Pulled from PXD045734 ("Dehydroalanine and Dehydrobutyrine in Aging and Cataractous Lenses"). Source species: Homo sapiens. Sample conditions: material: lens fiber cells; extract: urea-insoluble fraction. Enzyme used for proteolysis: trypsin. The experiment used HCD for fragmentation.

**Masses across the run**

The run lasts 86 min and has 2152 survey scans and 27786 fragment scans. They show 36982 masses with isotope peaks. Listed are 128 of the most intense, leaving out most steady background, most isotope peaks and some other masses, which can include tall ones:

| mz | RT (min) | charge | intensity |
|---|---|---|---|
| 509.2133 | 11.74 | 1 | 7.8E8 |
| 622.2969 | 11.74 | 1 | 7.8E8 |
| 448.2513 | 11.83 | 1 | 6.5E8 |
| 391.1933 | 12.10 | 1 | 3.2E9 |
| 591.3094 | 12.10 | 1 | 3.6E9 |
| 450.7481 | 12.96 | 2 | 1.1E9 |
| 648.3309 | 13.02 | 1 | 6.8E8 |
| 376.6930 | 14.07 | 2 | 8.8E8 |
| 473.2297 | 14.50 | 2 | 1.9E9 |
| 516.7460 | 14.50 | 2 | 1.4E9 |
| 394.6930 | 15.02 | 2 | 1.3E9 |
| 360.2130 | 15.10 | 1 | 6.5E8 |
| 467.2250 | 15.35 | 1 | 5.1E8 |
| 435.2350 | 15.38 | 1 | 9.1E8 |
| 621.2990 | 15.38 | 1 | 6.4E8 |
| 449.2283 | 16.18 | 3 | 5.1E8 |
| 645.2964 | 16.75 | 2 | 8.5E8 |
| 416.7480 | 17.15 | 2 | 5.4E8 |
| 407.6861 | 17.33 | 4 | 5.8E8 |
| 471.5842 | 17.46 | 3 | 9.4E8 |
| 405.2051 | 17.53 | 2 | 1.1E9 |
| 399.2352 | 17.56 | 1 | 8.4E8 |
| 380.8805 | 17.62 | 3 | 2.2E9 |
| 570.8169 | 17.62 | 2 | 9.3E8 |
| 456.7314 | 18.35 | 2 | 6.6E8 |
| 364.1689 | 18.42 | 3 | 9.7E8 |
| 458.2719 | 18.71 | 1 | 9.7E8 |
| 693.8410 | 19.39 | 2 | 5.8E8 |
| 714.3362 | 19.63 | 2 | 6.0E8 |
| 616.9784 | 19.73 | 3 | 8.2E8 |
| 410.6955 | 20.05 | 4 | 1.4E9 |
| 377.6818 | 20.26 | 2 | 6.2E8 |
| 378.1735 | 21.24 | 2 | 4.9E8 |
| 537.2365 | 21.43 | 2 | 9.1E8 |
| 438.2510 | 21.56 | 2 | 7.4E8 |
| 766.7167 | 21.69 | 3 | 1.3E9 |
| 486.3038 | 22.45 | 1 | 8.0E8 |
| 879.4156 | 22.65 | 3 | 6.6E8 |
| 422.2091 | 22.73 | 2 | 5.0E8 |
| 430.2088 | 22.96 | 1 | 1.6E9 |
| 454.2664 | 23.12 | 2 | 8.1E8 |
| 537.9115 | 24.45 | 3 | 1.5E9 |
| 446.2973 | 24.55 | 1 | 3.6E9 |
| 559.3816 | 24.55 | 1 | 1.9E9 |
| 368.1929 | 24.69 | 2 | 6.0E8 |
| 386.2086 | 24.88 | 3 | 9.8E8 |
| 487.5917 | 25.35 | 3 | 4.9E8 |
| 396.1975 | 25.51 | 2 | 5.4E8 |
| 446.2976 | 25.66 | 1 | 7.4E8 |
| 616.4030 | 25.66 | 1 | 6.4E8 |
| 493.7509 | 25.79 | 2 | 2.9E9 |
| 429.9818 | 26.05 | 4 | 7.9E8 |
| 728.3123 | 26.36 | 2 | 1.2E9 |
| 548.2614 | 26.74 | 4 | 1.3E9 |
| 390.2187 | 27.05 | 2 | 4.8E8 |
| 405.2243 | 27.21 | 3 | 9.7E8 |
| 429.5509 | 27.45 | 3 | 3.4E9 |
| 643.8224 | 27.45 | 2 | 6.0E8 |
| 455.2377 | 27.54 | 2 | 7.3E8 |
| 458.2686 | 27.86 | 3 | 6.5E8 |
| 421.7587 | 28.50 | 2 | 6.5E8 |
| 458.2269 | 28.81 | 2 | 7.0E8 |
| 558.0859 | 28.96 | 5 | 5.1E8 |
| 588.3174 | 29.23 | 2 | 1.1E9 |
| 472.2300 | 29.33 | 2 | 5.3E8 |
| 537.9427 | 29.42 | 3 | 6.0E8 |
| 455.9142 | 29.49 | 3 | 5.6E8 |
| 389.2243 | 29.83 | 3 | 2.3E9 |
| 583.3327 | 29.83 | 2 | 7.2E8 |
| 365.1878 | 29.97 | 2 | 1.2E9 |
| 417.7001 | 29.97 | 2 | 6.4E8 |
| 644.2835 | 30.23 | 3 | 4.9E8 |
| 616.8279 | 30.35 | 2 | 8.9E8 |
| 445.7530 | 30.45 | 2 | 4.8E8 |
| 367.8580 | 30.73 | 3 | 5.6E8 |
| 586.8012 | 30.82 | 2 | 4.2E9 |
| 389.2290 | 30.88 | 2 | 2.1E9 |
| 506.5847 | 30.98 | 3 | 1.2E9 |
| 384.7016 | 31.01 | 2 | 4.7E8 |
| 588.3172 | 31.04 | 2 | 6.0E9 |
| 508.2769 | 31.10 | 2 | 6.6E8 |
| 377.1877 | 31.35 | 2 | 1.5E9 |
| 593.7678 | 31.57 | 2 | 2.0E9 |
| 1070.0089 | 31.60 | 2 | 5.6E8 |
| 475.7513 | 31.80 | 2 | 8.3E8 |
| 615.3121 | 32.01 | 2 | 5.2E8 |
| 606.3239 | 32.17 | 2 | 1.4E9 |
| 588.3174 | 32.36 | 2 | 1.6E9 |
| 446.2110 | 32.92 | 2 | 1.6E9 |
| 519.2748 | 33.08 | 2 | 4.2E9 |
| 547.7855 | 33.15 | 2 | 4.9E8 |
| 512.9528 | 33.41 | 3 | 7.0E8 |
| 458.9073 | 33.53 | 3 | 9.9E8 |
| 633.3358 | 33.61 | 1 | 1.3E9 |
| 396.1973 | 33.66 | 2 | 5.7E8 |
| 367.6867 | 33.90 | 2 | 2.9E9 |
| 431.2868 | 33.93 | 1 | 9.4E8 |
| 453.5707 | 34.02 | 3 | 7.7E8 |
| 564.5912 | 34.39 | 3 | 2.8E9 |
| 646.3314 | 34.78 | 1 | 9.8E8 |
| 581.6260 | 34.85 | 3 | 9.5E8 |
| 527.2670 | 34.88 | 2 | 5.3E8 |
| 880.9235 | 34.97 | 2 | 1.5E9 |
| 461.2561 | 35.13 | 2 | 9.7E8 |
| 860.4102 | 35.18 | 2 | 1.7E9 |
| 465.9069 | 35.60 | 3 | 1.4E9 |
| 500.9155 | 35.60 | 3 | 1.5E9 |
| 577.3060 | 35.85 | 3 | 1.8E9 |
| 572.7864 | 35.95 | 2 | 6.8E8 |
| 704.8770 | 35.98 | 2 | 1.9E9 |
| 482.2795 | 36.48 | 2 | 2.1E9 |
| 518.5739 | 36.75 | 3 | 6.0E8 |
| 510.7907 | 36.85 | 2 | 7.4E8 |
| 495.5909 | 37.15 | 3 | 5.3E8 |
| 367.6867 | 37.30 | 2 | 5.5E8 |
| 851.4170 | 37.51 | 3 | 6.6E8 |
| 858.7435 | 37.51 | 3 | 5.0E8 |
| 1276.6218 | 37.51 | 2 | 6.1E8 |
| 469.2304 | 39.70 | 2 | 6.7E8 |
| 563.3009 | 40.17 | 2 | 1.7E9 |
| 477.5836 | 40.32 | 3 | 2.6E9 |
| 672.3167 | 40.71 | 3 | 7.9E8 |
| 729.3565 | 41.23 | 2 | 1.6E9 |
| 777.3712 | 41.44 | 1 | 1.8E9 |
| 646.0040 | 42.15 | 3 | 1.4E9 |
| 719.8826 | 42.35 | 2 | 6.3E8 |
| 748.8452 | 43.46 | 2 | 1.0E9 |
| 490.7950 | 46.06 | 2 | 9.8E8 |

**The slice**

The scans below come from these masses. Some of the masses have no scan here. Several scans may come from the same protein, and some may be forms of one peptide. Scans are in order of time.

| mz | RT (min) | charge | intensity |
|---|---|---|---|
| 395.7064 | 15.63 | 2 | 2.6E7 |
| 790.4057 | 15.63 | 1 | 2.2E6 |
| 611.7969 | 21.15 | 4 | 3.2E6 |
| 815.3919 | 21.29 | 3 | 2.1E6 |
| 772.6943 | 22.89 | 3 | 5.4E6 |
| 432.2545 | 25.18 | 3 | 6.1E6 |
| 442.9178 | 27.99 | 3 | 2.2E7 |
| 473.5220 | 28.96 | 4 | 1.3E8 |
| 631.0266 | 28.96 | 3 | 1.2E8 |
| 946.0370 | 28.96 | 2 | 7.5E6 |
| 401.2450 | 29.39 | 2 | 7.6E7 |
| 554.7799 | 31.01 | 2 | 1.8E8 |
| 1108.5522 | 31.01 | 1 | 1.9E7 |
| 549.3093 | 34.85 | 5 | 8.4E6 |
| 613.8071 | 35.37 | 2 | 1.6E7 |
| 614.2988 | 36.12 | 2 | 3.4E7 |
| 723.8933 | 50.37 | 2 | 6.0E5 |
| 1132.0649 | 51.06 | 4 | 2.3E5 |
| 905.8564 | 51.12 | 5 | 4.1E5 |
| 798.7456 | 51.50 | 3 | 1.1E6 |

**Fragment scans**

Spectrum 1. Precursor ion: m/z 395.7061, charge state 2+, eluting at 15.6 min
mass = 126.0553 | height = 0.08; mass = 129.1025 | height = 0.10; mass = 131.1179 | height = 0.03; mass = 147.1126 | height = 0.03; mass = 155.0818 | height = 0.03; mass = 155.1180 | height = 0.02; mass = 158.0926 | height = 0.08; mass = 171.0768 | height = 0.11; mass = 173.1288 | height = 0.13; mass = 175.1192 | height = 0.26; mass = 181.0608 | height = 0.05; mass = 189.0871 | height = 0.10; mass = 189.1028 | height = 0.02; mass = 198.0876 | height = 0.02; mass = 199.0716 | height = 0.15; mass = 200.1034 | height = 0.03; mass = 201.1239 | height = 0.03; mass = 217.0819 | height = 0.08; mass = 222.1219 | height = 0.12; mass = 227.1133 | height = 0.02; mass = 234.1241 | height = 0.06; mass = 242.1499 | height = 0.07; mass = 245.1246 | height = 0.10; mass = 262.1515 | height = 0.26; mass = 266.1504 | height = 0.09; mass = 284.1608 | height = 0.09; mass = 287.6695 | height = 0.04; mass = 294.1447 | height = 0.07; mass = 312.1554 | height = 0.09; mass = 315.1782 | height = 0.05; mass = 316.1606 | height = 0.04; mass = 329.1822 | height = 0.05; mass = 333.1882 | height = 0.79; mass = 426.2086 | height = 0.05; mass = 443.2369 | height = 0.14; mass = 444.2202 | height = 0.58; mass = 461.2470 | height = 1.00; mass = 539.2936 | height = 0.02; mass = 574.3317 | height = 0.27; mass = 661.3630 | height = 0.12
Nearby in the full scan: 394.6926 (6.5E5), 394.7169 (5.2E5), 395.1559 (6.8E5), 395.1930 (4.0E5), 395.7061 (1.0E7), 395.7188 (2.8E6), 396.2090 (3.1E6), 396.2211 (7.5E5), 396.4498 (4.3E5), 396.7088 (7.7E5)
Matches:
1) ESIQASR, very strong
Explained peaks: y1-NH3 at 158.0926, int SI-CO at 173.1288, y1 at 175.1192, a2 at 189.0871, b2-H2O at 199.0716, int QA at 200.1034, int SI at 201.1239, b2 at 217.0819, y4-H2O++ at 222.1219, int IQ at 242.1499, y2-NH3 at 245.1246, y2 at 262.1515, y5++ at 287.6695, b3-H2O at 312.1554, y3-H2O at 315.1782, y3-NH3 at 316.1606, int SIQ at 329.1822, y3 at 333.1882, y4-H2O at 443.2369, y4-NH3 at 444.2202, y4 at 461.2470, y5 at 574.3317, y6 at 661.3630

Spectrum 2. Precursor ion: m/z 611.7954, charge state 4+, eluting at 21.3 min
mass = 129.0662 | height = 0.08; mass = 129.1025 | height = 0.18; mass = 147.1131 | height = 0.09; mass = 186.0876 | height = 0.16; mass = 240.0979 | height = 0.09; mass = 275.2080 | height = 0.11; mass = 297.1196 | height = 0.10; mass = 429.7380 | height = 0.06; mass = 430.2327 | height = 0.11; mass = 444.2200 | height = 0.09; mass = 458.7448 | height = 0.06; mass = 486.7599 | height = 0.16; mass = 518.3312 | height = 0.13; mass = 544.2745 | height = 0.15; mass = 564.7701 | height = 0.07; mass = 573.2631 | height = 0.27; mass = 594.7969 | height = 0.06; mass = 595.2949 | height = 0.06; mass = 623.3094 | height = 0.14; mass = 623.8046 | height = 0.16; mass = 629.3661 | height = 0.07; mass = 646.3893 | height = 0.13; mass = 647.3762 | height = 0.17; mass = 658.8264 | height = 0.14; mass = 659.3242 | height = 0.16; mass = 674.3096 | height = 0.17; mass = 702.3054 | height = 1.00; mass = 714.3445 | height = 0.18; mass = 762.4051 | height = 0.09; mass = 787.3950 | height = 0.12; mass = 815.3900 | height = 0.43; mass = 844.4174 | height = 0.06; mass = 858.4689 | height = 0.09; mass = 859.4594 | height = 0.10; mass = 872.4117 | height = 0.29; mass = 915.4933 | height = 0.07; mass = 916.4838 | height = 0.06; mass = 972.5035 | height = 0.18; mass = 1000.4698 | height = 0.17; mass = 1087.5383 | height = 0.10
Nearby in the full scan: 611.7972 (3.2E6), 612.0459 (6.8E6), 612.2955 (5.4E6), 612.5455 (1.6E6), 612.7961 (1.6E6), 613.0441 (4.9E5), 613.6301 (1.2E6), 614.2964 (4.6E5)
Matches:
1) SREAEELGQQAGTN[Deamidated]GGPDQGSVKK, very strong
Explained peaks: int AG at 129.0662, y1-H2O at 129.1025, y1 at 147.1131, int GQ at 186.0876, y2 at 275.2080, y8++ at 429.7380, b4 at 444.2200, y10++ at 486.7599, y5 at 518.3312, y11++ at 544.2745, b10++ at 564.7701, b5 at 573.2631, y12++ at 594.7969, y12++ iso1 at 595.2949, y13++ at 623.3094, y6-NH3 at 629.3661, y6 at 646.3893, y14++ at 658.8264, y14++ iso1 at 659.3242, a6 at 674.3096, b6 at 702.3054, y15-NH3++ at 714.3445, a7 at 787.3950, b7 at 815.3900, a8 at 844.4174, y8 at 858.4689, b8 at 872.4117, y9 at 915.4933, y10 at 972.5035, b9 at 1000.4698, y11 at 1087.5383

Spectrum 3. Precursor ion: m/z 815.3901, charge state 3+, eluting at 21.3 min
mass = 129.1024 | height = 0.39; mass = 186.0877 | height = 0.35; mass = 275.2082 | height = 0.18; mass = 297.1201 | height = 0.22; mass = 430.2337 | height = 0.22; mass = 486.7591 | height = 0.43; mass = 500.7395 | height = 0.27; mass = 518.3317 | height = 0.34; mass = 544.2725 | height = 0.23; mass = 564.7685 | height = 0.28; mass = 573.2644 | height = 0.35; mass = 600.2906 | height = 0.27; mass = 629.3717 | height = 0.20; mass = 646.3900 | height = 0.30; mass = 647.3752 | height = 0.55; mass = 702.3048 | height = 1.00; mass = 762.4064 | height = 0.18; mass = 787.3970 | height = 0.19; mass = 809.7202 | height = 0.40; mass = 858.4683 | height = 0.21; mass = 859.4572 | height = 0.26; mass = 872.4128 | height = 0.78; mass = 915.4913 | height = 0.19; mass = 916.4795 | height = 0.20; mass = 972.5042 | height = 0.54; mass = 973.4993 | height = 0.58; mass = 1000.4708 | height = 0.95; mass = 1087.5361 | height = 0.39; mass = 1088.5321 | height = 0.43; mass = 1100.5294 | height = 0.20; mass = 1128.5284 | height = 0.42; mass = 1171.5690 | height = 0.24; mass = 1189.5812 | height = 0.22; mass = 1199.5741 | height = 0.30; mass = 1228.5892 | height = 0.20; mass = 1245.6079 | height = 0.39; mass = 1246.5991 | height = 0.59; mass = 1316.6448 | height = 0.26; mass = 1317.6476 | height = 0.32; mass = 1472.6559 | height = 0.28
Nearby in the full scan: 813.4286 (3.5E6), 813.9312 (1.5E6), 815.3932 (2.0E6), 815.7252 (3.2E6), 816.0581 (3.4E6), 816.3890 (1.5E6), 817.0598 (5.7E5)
The same neutral mass as scan 2, in a different charge state and at about the same time. Recurring here: scan 2's y5, y6, y8, y9, y10, y10++, y11 and y11++.
Matches:
1) SREAEELGQQAGTN[Deamidated]GGPDQGSVKK, very strong
Explained peaks: y1-H2O at 129.1024, int GQ at 186.0877, y2 at 275.2082, y10++ at 486.7591, b9++ at 500.7395, y5 at 518.3317, y11++ at 544.2725, b10++ at 564.7685, b5 at 573.2644, b11++ at 600.2906, y6 at 646.3900, b6 at 702.3048, prec-NH3+++ at 809.7202, y8 at 858.4683, b8 at 872.4128, y9 at 915.4913, y10 at 972.5042, y10 iso1 at 973.4993, b9 at 1000.4708, y11 at 1087.5361, y11 iso1 at 1088.5321, a10 at 1100.5294, b10 at 1128.5284, y12-NH3 at 1171.5690, b11 at 1199.5741, y13-NH3 at 1228.5892, y13 at 1245.6079, y14 at 1316.6448, y14 iso1 at 1317.6476, b14 at 1472.6559

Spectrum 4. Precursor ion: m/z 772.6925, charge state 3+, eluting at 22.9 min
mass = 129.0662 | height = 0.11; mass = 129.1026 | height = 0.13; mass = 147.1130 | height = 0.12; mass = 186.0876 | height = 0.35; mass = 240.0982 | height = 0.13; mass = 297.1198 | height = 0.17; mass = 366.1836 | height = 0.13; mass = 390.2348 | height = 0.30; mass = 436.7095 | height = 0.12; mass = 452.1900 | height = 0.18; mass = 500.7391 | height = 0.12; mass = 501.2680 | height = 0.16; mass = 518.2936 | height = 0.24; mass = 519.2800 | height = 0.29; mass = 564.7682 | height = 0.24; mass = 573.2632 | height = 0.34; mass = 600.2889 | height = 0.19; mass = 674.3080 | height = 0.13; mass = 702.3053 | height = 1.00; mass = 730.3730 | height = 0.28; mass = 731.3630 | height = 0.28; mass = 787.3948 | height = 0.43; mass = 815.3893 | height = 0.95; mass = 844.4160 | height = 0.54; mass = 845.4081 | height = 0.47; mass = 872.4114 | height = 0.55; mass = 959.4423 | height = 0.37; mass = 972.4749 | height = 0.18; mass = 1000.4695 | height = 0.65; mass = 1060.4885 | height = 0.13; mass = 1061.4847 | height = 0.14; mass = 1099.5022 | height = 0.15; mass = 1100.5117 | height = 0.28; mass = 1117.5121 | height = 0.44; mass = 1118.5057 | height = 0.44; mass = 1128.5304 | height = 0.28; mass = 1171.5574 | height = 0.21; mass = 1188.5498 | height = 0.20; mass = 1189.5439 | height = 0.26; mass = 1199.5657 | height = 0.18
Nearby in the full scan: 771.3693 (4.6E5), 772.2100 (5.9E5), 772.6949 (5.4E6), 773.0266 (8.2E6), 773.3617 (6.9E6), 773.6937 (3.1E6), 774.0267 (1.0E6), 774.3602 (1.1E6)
Relative to scan 3, this peptide measures about 128.09 Da lighter. The peaks in common include that scan's b6, b8, b9, b9++, b10, b10++, b11 and b11++. Moved by the same mass: scan 3's y2 to 147.1130 (y1 here), y5 to 390.2348 (y4 here), y6 to 518.2936 (y5 here), y8 to 730.3730 (y7 here), y9 to 787.3948 (y8 here).
Matches:
1) SREAEELGQQAGTN[Deamidated]GGPDQGSVK, very strong
Explained peaks: int AG at 129.0662, y1-H2O at 129.1026, y1 at 147.1130, int GQ at 186.0876, y4 at 390.2348, b8++ at 436.7095, b9++ at 500.7391, y5-NH3 at 501.2680, y5 at 518.2936, b10++ at 564.7682, b5 at 573.2632, b11++ at 600.2889, a6 at 674.3080, b6 at 702.3053, y7 at 730.3730, y8 at 787.3948, b7 at 815.3893, y9 at 844.4160, b8 at 872.4114, y10 at 959.4423, a9 at 972.4749, b9 at 1000.4695, y11 at 1060.4885, y11 iso1 at 1061.4847, y12-H2O at 1099.5022, y12 at 1117.5121, y12 iso1 at 1118.5057, b10 at 1128.5304, y13 at 1188.5498, y13 iso1 at 1189.5439, b11 at 1199.5657

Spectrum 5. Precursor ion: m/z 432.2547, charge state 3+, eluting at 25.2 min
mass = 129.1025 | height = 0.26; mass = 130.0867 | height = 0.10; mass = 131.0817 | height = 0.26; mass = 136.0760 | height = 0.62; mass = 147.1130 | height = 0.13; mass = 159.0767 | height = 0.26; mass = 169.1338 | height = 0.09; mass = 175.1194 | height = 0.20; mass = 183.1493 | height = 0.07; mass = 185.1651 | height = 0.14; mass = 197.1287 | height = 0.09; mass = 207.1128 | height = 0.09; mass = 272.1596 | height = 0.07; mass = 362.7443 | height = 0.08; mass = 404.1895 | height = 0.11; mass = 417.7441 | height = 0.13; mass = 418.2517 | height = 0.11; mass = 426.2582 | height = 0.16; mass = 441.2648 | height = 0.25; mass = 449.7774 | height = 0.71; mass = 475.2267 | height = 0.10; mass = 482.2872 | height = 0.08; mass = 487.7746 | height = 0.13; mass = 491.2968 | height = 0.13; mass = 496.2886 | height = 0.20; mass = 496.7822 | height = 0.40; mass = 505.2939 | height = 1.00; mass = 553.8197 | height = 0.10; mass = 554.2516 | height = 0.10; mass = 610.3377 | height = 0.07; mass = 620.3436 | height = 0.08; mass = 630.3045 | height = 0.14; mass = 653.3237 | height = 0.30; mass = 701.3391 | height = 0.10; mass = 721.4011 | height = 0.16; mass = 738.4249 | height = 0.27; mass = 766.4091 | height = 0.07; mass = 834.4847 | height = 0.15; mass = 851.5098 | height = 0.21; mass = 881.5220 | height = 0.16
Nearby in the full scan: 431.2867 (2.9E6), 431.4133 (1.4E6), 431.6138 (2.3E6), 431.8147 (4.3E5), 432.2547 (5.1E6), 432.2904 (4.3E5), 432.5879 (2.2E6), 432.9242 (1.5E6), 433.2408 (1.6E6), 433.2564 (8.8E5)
Matches:
1) SALKRPVEQPLG, moderate
Explained peaks: a2 at 131.0817, b2 at 159.0767, b3 at 272.1596, b8++ at 441.2648, b9-H2O++ at 496.2886, b9-NH3++ at 496.7822, b9++ at 505.2939, b10++ at 553.8197, b8 at 881.5220

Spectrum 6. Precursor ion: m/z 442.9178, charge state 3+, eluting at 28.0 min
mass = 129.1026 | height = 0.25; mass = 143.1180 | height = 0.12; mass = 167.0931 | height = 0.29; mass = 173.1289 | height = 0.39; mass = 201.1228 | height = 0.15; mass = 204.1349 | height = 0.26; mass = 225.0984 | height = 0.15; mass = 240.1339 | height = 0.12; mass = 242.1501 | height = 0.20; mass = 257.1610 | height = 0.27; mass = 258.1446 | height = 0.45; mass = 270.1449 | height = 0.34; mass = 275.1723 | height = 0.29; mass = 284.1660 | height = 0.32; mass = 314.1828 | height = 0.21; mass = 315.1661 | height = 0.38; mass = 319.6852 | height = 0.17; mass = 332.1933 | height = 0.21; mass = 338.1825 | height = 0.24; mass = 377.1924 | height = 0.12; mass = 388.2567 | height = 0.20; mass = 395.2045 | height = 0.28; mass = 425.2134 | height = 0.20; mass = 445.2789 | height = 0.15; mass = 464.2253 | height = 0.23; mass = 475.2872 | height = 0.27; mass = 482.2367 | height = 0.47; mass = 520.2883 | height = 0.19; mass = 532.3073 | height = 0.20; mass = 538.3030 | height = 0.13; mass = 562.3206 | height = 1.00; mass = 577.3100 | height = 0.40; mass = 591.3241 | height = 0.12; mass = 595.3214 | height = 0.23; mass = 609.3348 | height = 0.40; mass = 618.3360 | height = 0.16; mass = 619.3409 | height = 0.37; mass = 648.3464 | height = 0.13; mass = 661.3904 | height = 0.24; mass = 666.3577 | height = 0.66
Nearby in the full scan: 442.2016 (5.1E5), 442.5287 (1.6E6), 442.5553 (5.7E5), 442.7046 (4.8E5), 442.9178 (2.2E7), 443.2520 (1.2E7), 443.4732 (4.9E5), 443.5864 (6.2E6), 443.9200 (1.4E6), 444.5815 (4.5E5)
Matches:
1) SLH[Carbamidomethyl]SIAVSSIQK, weak
2) [Carbamidomethyl]-SLHSIAVSSIQK, very weak
Explained peaks (best match): y1-H2O at 129.1026, a2 at 173.1289, b2 at 201.1228, int IQ at 242.1501, y2-H2O at 257.1610, y2-NH3 at 258.1446, y2 at 275.1723, b3-H2O at 377.1924, y3 at 388.2567, b3 at 395.2045, b4-H2O at 464.2253, y4 at 475.2872, b4 at 482.2367, y5 at 562.3206, b5-H2O at 577.3100, b5 at 595.3214, b6-H2O at 648.3464, y6 at 661.3904, b6 at 666.3577

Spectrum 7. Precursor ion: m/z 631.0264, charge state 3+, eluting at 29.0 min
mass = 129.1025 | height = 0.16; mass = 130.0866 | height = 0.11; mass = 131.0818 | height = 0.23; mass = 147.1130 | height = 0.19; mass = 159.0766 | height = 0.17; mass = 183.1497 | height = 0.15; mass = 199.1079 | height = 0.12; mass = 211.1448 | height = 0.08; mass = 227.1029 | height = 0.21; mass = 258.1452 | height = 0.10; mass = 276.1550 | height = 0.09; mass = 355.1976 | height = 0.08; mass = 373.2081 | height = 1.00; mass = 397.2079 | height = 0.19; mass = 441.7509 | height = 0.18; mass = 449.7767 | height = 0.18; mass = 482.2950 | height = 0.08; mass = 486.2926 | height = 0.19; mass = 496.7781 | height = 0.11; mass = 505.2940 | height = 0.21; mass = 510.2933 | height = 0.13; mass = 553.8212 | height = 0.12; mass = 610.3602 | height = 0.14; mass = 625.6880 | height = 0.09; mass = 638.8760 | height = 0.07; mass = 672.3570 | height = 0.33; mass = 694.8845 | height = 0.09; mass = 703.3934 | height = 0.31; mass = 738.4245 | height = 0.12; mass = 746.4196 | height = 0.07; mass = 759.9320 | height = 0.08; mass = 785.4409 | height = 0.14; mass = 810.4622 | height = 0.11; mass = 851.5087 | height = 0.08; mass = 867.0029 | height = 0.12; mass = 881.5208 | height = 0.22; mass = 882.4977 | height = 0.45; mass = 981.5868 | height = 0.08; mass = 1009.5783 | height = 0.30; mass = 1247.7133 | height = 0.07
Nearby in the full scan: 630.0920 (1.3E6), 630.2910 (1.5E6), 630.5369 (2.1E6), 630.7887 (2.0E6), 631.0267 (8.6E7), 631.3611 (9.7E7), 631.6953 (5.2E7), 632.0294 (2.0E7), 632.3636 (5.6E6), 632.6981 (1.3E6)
Matches:
1) SALKRPVEQPLGEIPEK, very strong
Explained peaks: y1-H2O at 129.1025, y1-NH3 at 130.0866, a2 at 131.0818, y1 at 147.1130, b2 at 159.0766, int PL-CO at 183.1497, int PE-CO at 199.1079, int PL at 211.1448, int PE at 227.1029, y2-H2O at 258.1452, y2 at 276.1550, y3-H2O at 355.1976, y3 at 373.2081, int PLGE at 397.2079, y8++ at 441.7509, y4 at 486.2926, b9-NH3++ at 496.7781, b9++ at 505.2940, int PLGEI at 510.2933, b10++ at 553.8212, b11++ at 610.3602, b12++ at 638.8760, y6 at 672.3570, b13-NH3++ at 694.8845, b13++ at 703.3934, y13++ at 746.4196, b14++ at 759.9320, y7 at 785.4409, y14++ at 810.4622, y15++ at 867.0029, b8 at 881.5208, y8 at 882.4977, a9 at 981.5868, b9 at 1009.5783

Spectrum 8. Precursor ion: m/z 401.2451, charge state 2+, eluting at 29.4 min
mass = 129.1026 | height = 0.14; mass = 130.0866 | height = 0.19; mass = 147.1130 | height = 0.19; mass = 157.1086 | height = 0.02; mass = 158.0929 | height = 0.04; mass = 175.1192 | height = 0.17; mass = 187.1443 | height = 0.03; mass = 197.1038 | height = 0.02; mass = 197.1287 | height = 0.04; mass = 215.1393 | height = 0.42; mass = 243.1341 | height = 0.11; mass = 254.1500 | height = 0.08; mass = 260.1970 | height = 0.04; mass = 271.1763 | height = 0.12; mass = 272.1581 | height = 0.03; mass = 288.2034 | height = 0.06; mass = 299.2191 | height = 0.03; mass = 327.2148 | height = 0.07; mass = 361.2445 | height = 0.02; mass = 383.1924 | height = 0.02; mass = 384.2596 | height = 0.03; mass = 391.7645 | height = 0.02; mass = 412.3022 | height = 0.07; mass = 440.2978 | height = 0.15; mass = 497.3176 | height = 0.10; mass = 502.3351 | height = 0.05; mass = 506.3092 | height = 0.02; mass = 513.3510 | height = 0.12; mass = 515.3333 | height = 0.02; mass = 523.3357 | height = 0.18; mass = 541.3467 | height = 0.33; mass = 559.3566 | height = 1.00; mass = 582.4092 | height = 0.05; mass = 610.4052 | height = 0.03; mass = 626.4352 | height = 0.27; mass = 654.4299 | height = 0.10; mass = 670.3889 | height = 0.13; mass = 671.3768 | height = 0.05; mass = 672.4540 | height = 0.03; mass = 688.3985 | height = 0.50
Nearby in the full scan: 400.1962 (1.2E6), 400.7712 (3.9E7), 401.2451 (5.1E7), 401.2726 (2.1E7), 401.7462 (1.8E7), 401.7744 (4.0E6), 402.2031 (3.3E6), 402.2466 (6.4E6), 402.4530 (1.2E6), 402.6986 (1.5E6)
Matches:
1) LEGTLLR, strong
Explained peaks: y1-H2O at 157.1086, y1-NH3 at 158.0929, y1 at 175.1192, a2 at 215.1393, b2 at 243.1341, y2-NH3 at 271.1763, a3 at 272.1581, y2 at 288.2034, b4-H2O at 383.1924, y3-NH3 at 384.2596, y4 at 502.3351, y5-H2O at 541.3467, y5 at 559.3566, y6-H2O at 670.3889, y6-NH3 at 671.3768, y6 at 688.3985

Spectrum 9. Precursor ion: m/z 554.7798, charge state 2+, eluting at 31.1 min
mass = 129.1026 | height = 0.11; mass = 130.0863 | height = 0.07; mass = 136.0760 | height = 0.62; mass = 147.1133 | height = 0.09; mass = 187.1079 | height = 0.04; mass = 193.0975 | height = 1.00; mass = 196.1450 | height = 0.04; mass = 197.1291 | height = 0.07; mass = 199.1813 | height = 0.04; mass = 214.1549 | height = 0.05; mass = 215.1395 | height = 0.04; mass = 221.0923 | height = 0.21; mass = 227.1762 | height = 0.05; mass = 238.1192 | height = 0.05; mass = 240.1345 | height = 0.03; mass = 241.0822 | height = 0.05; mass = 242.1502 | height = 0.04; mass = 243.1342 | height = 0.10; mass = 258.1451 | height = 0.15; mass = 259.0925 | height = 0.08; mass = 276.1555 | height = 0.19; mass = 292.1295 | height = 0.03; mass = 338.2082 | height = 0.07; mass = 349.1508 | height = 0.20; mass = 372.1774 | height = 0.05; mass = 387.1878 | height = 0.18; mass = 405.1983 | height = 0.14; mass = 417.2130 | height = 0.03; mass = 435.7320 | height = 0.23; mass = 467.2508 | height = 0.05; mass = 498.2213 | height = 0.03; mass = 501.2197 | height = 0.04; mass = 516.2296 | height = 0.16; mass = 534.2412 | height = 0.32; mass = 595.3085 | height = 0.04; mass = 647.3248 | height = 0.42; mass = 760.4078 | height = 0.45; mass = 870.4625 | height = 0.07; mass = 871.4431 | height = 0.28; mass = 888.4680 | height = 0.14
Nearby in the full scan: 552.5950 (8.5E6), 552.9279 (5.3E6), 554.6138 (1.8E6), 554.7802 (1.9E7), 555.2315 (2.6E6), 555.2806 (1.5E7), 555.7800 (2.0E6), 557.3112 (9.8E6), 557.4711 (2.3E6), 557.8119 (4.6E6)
Matches:
1) GYQLLEEEK, very strong
Explained peaks: y1-H2O at 129.1026, y1-NH3 at 130.0863, Y immonium at 136.0760, y1 at 147.1133, a2 at 193.0975, int LL-CO at 199.1813, int QL-CO at 214.1549, int LE-CO at 215.1395, b2 at 221.0923, int LL at 227.1762, int EE-H2O at 241.0822, int QL at 242.1502, int LE at 243.1342, y2-H2O at 258.1451, int EE at 259.0925, y2 at 276.1555, int YQ at 292.1295, b3 at 349.1508, int LEE at 372.1774, y3-H2O at 387.1878, y3 at 405.1983, y7-H2O++ at 435.7320, int LEEE at 501.2197, y4-H2O at 516.2296, y4 at 534.2412, y5 at 647.3248, y6 at 760.4078, y7-H2O at 870.4625, y7-NH3 at 871.4431, y7 at 888.4680

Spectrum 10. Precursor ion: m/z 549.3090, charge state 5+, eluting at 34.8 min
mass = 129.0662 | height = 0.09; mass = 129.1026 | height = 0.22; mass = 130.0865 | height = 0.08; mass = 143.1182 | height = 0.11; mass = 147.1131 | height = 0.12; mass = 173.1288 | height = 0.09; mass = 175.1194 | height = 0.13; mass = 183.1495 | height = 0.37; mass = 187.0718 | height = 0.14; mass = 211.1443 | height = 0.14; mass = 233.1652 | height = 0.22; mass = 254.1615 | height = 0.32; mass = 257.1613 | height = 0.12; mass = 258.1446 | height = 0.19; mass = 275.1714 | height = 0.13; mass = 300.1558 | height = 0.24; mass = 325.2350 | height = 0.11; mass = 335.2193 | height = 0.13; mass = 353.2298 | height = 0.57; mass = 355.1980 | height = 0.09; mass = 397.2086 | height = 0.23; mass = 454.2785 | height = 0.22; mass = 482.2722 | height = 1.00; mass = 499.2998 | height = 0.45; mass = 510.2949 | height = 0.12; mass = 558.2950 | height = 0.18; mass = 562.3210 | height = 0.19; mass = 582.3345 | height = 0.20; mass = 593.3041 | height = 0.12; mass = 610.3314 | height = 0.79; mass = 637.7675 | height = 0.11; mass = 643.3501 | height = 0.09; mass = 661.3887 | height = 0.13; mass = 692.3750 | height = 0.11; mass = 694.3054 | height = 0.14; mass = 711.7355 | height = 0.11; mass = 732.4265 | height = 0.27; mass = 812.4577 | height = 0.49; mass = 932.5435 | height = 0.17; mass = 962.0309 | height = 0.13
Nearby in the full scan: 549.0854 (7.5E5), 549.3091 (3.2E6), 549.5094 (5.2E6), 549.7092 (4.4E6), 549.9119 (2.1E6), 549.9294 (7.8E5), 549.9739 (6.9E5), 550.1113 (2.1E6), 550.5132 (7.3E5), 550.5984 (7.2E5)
Matches:
1) RPVEQPLGEIPEKSLHSIAVSSIQK, very strong
Explained peaks: y1-H2O at 129.1026, y1-NH3 at 130.0865, y1 at 147.1131, int PL-CO at 183.1495, int GE at 187.0718, int PL at 211.1443, b2 at 254.1615, y2-H2O at 257.1613, y2-NH3 at 258.1446, y2 at 275.1714, int LGE at 300.1558, a3 at 325.2350, b3-H2O at 335.2193, b3 at 353.2298, int PEK at 355.1980, int PLGE at 397.2086, a4 at 454.2785, b4 at 482.2722, int PLGEI at 510.2949, y5 at 562.3210, a5 at 582.3345, b5-NH3 at 593.3041, b5 at 610.3314, y6 at 661.3887, int PEKSLH at 692.3750, y20+++ at 711.7355, y7 at 732.4265, y15++ at 812.4577, y9 at 932.5435, y18++ at 962.0309

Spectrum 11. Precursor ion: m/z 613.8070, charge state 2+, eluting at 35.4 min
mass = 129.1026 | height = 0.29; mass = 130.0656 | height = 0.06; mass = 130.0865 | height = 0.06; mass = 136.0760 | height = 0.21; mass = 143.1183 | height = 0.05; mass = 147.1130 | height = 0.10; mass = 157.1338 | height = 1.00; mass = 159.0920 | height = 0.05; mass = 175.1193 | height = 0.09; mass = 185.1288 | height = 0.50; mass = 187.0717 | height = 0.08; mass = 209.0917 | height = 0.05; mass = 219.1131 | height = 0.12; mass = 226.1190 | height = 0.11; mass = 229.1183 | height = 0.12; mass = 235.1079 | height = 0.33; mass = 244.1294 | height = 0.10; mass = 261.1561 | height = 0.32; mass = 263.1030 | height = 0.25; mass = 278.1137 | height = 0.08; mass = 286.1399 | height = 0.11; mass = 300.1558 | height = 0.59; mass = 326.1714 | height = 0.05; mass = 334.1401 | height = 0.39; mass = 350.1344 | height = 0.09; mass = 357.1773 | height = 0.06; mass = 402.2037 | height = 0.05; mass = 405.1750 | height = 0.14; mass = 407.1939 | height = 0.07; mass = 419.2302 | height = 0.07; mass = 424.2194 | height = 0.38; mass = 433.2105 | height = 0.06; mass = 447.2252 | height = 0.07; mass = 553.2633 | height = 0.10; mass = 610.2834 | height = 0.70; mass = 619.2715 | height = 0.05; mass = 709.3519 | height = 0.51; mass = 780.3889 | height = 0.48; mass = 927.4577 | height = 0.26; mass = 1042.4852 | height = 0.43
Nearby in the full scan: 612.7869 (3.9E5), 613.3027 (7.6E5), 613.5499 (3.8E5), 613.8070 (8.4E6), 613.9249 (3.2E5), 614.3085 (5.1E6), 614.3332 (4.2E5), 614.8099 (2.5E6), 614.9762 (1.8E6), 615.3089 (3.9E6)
Matches:
1) ALDFAVGEYNK, very strong
Explained peaks: y1-H2O at 129.1026, y1-NH3 at 130.0865, Y immonium at 136.0760, y1 at 147.1130, a2 at 157.1338, b2 at 185.1288, int GE at 187.0717, int FA at 219.1131, int LD at 229.1183, int DF-CO at 235.1079, y2-NH3 at 244.1294, y2 at 261.1561, int DF at 263.1030, int YN at 278.1137, int VGE at 286.1399, b3 at 300.1558, int DFA at 334.1401, int GEY at 350.1344, int AVGE at 357.1773, y3-NH3 at 407.1939, a4 at 419.2302, y3 at 424.2194, int DFAV at 433.2105, b4 at 447.2252, y4 at 553.2633, y5 at 610.2834, y6 at 709.3519, y7 at 780.3889, y8 at 927.4577, y9 at 1042.4852

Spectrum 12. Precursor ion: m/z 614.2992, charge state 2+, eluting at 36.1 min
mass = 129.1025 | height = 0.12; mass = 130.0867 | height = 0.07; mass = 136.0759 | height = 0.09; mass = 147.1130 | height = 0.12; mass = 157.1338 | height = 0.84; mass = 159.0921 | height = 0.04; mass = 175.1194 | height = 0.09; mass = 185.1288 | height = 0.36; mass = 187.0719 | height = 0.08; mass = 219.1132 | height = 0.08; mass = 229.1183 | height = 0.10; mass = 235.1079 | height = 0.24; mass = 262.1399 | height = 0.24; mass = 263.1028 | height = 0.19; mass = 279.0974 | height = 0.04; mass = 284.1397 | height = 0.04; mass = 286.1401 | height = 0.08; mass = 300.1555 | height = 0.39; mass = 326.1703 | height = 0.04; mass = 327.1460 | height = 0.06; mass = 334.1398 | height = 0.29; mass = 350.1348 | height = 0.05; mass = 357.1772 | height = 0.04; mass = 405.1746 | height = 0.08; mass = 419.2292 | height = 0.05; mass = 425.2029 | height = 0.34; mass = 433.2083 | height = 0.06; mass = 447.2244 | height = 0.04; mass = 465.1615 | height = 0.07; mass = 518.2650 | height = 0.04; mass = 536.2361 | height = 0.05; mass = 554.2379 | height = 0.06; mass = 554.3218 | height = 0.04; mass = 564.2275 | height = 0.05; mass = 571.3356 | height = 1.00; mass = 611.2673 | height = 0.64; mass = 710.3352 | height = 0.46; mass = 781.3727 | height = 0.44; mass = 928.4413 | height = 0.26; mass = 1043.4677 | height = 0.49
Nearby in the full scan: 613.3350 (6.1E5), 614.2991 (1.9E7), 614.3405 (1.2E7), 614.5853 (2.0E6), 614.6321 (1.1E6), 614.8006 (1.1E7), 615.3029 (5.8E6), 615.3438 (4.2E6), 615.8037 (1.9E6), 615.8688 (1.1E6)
Relative to scan 11, this peptide measures about 0.98 Da heavier. The peaks in common include scan 11's b2, b3, b4 and y1. Shifted by that mass: that scan's y2 to 262.1399, y3 to 425.2029, y5 to 611.2673, y6 to 710.3352, y7 to 781.3727.
Matches:
1) ALDFAVGEYN[Deamidated]K, very strong
Explained peaks: y1-H2O at 129.1025, y1-NH3 at 130.0867, Y immonium at 136.0759, y1 at 147.1130, a2 at 157.1338, b2 at 185.1288, int GE at 187.0719, int FA at 219.1132, int LD at 229.1183, int DF-CO at 235.1079, y2 at 262.1399, int DF at 263.1028, int YN[Deamidated] at 279.0974, int VGE at 286.1401, b3 at 300.1555, int DFA at 334.1398, int GEY at 350.1348, int AVGE at 357.1772, a4 at 419.2292, y3 at 425.2029, int DFAV at 433.2083, b4 at 447.2244, int GEYN[Deamidated] at 465.1615, b5 at 518.2650, y4-H2O at 536.2361, y5 at 611.2673, y6 at 710.3352, y7 at 781.3727, y8 at 928.4413, y9 at 1043.4677

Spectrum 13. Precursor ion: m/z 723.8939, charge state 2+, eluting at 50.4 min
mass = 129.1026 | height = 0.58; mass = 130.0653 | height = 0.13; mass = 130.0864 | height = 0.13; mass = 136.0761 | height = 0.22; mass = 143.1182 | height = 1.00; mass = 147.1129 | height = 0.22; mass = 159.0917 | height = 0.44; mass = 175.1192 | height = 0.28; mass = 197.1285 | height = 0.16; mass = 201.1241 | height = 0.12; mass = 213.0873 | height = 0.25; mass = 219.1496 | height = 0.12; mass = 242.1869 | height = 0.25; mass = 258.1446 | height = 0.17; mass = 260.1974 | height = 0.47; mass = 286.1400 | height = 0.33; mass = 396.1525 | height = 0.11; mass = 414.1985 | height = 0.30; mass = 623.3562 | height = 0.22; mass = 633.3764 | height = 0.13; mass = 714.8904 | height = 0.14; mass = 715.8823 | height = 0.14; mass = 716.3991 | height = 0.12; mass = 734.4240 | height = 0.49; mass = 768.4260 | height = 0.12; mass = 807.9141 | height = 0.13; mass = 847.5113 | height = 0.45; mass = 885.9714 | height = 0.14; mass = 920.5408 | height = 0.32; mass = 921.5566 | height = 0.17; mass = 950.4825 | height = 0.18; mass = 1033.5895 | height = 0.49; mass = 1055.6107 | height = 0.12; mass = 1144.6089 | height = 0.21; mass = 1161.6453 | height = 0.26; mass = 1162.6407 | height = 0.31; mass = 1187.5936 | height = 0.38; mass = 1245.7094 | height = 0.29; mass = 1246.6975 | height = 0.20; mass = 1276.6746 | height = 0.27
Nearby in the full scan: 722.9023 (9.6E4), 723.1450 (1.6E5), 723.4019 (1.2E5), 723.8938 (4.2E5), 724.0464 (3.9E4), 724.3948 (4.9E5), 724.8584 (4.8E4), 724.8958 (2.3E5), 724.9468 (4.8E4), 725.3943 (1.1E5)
Matches:
1) [Carbamidomethyl]-LDQWLTTMLLR, moderate
Explained peaks: a1 at 143.1182, W immonium at 159.0917, y1 at 175.1192, a2 at 258.1446, b2 at 286.1400, b3 at 414.1985, y5 at 633.3764, prec-H2O++ at 714.8904, y6 at 734.4240, y7 at 847.5113, y8 at 1033.5895, y9 at 1161.6453, y9 iso1 at 1162.6407, y10 at 1276.6746

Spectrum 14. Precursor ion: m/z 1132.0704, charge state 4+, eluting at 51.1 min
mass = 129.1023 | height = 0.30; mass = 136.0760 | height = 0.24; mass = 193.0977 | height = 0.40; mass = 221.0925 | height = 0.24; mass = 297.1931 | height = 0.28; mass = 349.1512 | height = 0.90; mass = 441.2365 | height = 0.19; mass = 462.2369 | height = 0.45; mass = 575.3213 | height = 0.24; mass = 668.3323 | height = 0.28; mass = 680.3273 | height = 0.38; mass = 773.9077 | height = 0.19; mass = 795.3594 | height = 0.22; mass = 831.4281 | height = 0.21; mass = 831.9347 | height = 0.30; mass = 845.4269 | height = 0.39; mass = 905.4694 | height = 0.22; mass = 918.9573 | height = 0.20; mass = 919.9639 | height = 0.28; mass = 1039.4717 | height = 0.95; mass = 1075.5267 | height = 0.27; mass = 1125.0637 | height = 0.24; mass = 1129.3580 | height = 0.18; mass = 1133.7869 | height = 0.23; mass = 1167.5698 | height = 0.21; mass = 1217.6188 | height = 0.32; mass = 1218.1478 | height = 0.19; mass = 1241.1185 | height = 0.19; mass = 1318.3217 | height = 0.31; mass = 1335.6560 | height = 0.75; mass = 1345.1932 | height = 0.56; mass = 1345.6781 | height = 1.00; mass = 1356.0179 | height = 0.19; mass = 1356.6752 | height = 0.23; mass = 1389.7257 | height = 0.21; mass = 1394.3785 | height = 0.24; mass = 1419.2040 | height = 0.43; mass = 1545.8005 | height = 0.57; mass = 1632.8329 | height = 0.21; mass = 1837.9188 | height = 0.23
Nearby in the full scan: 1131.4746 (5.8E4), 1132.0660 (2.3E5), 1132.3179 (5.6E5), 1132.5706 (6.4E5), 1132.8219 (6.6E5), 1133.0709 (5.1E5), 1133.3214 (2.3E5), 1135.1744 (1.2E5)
Matches:
1) GYQLLEEEKIVSHYFPLTEVGMVETSPLPAKPFN[Deamidated]QFEEK, strong
2) GYQLLEEEKIVSHYFPLTEVGMVETSPLPAKPFNQ[Deamidated]FEEK, very weak
Explained peaks (best match): y1-H2O at 129.1023, Y immonium at 136.0760, a2 at 193.0977, b2 at 221.0925, int PAK at 297.1931, b3 at 349.1512, int PLTE at 441.2365, b4 at 462.2369, b5 at 575.3213, y11++ at 668.3323, y5 at 680.3273, y6 at 795.3594, b14++ at 845.4269, b15++ at 918.9573, y8 at 1039.4717, y19++ at 1075.5267, y20++ at 1125.0637, y9 at 1167.5698, y11 at 1335.6560, y24++ at 1345.1932, b12 at 1389.7257, y13 at 1545.8005, y14 at 1632.8329, y32-H2O++ at 1837.9188

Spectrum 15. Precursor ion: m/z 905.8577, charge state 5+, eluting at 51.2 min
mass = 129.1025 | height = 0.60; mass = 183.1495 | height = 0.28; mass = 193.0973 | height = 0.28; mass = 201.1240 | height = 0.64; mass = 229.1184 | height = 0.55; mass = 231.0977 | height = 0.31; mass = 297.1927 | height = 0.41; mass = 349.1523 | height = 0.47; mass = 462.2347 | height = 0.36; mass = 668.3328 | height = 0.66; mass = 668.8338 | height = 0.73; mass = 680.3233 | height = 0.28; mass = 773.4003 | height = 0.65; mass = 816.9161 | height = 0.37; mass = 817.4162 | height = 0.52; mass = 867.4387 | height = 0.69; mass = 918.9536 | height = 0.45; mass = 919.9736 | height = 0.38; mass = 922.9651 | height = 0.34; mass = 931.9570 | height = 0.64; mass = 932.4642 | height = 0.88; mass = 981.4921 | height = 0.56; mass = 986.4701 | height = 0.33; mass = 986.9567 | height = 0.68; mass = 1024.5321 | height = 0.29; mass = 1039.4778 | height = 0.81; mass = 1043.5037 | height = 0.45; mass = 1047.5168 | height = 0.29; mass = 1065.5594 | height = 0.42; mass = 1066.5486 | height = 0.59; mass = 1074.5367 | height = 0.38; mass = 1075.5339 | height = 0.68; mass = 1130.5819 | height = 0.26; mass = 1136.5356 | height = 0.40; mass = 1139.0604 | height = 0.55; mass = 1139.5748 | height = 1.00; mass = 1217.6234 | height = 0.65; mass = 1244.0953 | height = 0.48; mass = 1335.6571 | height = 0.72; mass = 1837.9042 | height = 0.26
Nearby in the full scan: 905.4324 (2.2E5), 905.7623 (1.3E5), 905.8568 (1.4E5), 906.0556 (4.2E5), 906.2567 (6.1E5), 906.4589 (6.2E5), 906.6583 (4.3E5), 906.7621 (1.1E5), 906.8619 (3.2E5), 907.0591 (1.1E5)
Same neutral mass as scan 14, in a different charge state and at about the same time. Recurring here: that scan's b3, b4, b15++, y5, y8, y11, y11++ and y19++.
Matches:
1) GYQLLEEEKIVSHYFPLTEVGMVETSPLPAKPFN[Deamidated]QFEEK, strong
Explained peaks: y1-H2O at 129.1025, a2 at 193.0973, int EV-CO at 201.1240, int EV at 229.1184, int TE at 231.0977, int PAK at 297.1927, b3 at 349.1523, b4 at 462.2347, y11++ at 668.3328, y11++ iso1 at 668.8338, y5 at 680.3233, y13++ at 773.4003, y14++ at 816.9161, y14++ iso1 at 817.4162, y15++ at 867.4387, b15++ at 918.9536, y16-H2O++ at 922.9651, y16++ at 931.9570, y16++ iso1 at 932.4642, y17++ at 981.4921, y8 at 1039.4778, b18-H2O++ at 1065.5594, b18++ at 1074.5367, y19++ at 1075.5339, b19-NH3++ at 1130.5819, b19++ at 1139.0604, y11 at 1335.6571, y32-H2O++ at 1837.9042

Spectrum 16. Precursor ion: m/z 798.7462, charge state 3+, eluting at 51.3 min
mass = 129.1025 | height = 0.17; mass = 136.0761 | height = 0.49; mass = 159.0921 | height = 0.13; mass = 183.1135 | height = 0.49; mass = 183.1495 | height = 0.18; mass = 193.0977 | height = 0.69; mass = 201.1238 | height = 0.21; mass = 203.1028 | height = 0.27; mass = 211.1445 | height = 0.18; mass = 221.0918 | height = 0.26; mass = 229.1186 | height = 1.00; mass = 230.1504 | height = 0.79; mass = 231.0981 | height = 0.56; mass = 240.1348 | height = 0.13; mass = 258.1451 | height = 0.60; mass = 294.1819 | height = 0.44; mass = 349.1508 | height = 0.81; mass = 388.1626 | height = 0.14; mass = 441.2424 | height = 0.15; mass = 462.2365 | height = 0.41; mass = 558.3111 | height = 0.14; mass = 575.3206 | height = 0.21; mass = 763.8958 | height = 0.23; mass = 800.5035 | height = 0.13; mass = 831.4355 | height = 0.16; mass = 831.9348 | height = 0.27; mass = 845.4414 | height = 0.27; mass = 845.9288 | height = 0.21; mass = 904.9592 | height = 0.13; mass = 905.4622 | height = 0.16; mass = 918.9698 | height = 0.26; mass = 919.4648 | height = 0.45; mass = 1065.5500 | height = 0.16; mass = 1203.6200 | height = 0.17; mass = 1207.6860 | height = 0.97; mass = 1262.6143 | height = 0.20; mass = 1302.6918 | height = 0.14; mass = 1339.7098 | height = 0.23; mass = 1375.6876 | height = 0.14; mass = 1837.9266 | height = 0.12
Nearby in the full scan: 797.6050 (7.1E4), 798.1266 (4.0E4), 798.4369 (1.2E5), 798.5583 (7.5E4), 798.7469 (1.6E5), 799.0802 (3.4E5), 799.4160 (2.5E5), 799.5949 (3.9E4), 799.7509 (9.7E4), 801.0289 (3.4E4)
Against scan 15, the neutral mass is about 2131.04 Da lighter. The peaks in common include that scan's b3, b4 and b15++.
Matches:
1) GYQLLEEEKIVSHYFPLTEV, very strong
Explained peaks: Y immonium at 136.0761, int PL-CO at 183.1495, a2 at 193.0977, int TE-CO at 203.1028, int PL at 211.1445, b2 at 221.0918, y2-H2O at 229.1186, int EK-CO at 230.1504, int TE at 231.0981, int EK-H2O at 240.1348, int EK at 258.1451, b3 at 349.1508, int SHY at 388.1626, b4 at 462.2365, y5 at 558.3111, b5 at 575.3206, b13++ at 763.8958, b14++ at 845.4414, y14++ at 845.9288, b15++ at 918.9698, b15++ iso1 at 919.4648, b18-H2O++ at 1065.5500, b10 at 1203.6200, b11 at 1302.6918

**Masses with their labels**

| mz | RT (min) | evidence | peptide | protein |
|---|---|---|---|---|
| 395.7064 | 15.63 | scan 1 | ESIQASR | HSPG2 (or a close relative) |
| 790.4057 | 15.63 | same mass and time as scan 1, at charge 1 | ESIQASR | HSPG2 (or a close relative) |
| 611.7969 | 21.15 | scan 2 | SREAEELGQQAGTN[Deamidated]GGPDQGSVKK | GJA8 |
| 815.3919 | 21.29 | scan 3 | SREAEELGQQAGTN[Deamidated]GGPDQGSVKK | GJA8 |
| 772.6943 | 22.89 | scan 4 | SREAEELGQQAGTN[Deamidated]GGPDQGSVK | GJA8 |
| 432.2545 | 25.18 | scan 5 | SALKRPVEQPLG (uncertain) | GJA8, if the peptide is right |
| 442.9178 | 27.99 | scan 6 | SLH[Carbamidomethyl]SIAVSSIQK (uncertain) | GJA8, if the peptide is right |
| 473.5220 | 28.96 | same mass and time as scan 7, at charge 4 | SALKRPVEQPLGEIPEK | GJA8 |
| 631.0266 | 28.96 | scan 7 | SALKRPVEQPLGEIPEK | GJA8 |
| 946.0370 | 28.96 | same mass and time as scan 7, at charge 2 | SALKRPVEQPLGEIPEK | GJA8 |
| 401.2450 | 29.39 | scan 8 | LEGTLLR | GJA8 |
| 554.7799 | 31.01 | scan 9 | GYQLLEEEK | GJA8 |
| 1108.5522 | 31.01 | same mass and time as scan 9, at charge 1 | GYQLLEEEK | GJA8 |
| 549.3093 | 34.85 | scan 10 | RPVEQPLGEIPEKSLHSIAVSSIQK | GJA8 |
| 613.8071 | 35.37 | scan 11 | ALDFAVGEYNK | CST3 |
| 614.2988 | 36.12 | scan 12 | ALDFAVGEYN[Deamidated]K | CST3 |
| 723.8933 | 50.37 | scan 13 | [Carbamidomethyl]-LDQWLTTMLLR (uncertain) | NAPA (or a close relative), if the peptide is right |
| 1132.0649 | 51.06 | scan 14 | GYQLLEEEKIVSHYFPLTEVGMVETSPLPAKPFN[Deamidated]QFEEK (site uncertain) | GJA8 |
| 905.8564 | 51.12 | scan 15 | GYQLLEEEKIVSHYFPLTEVGMVETSPLPAKPFN[Deamidated]QFEEK | GJA8 |
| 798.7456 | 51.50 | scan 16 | GYQLLEEEKIVSHYFPLTEV | GJA8 |

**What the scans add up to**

- Scans 2, 3, 4, 7, 8, 9, 10, 14, 15 and 16: 8 peptides of Gap junction alpha-8 protein (GJA8, P48165). These scans cover residues 108-131, 143-149, 234-262 and 265-303 of its 433 residues. Scans 5 and 6 may belong here too.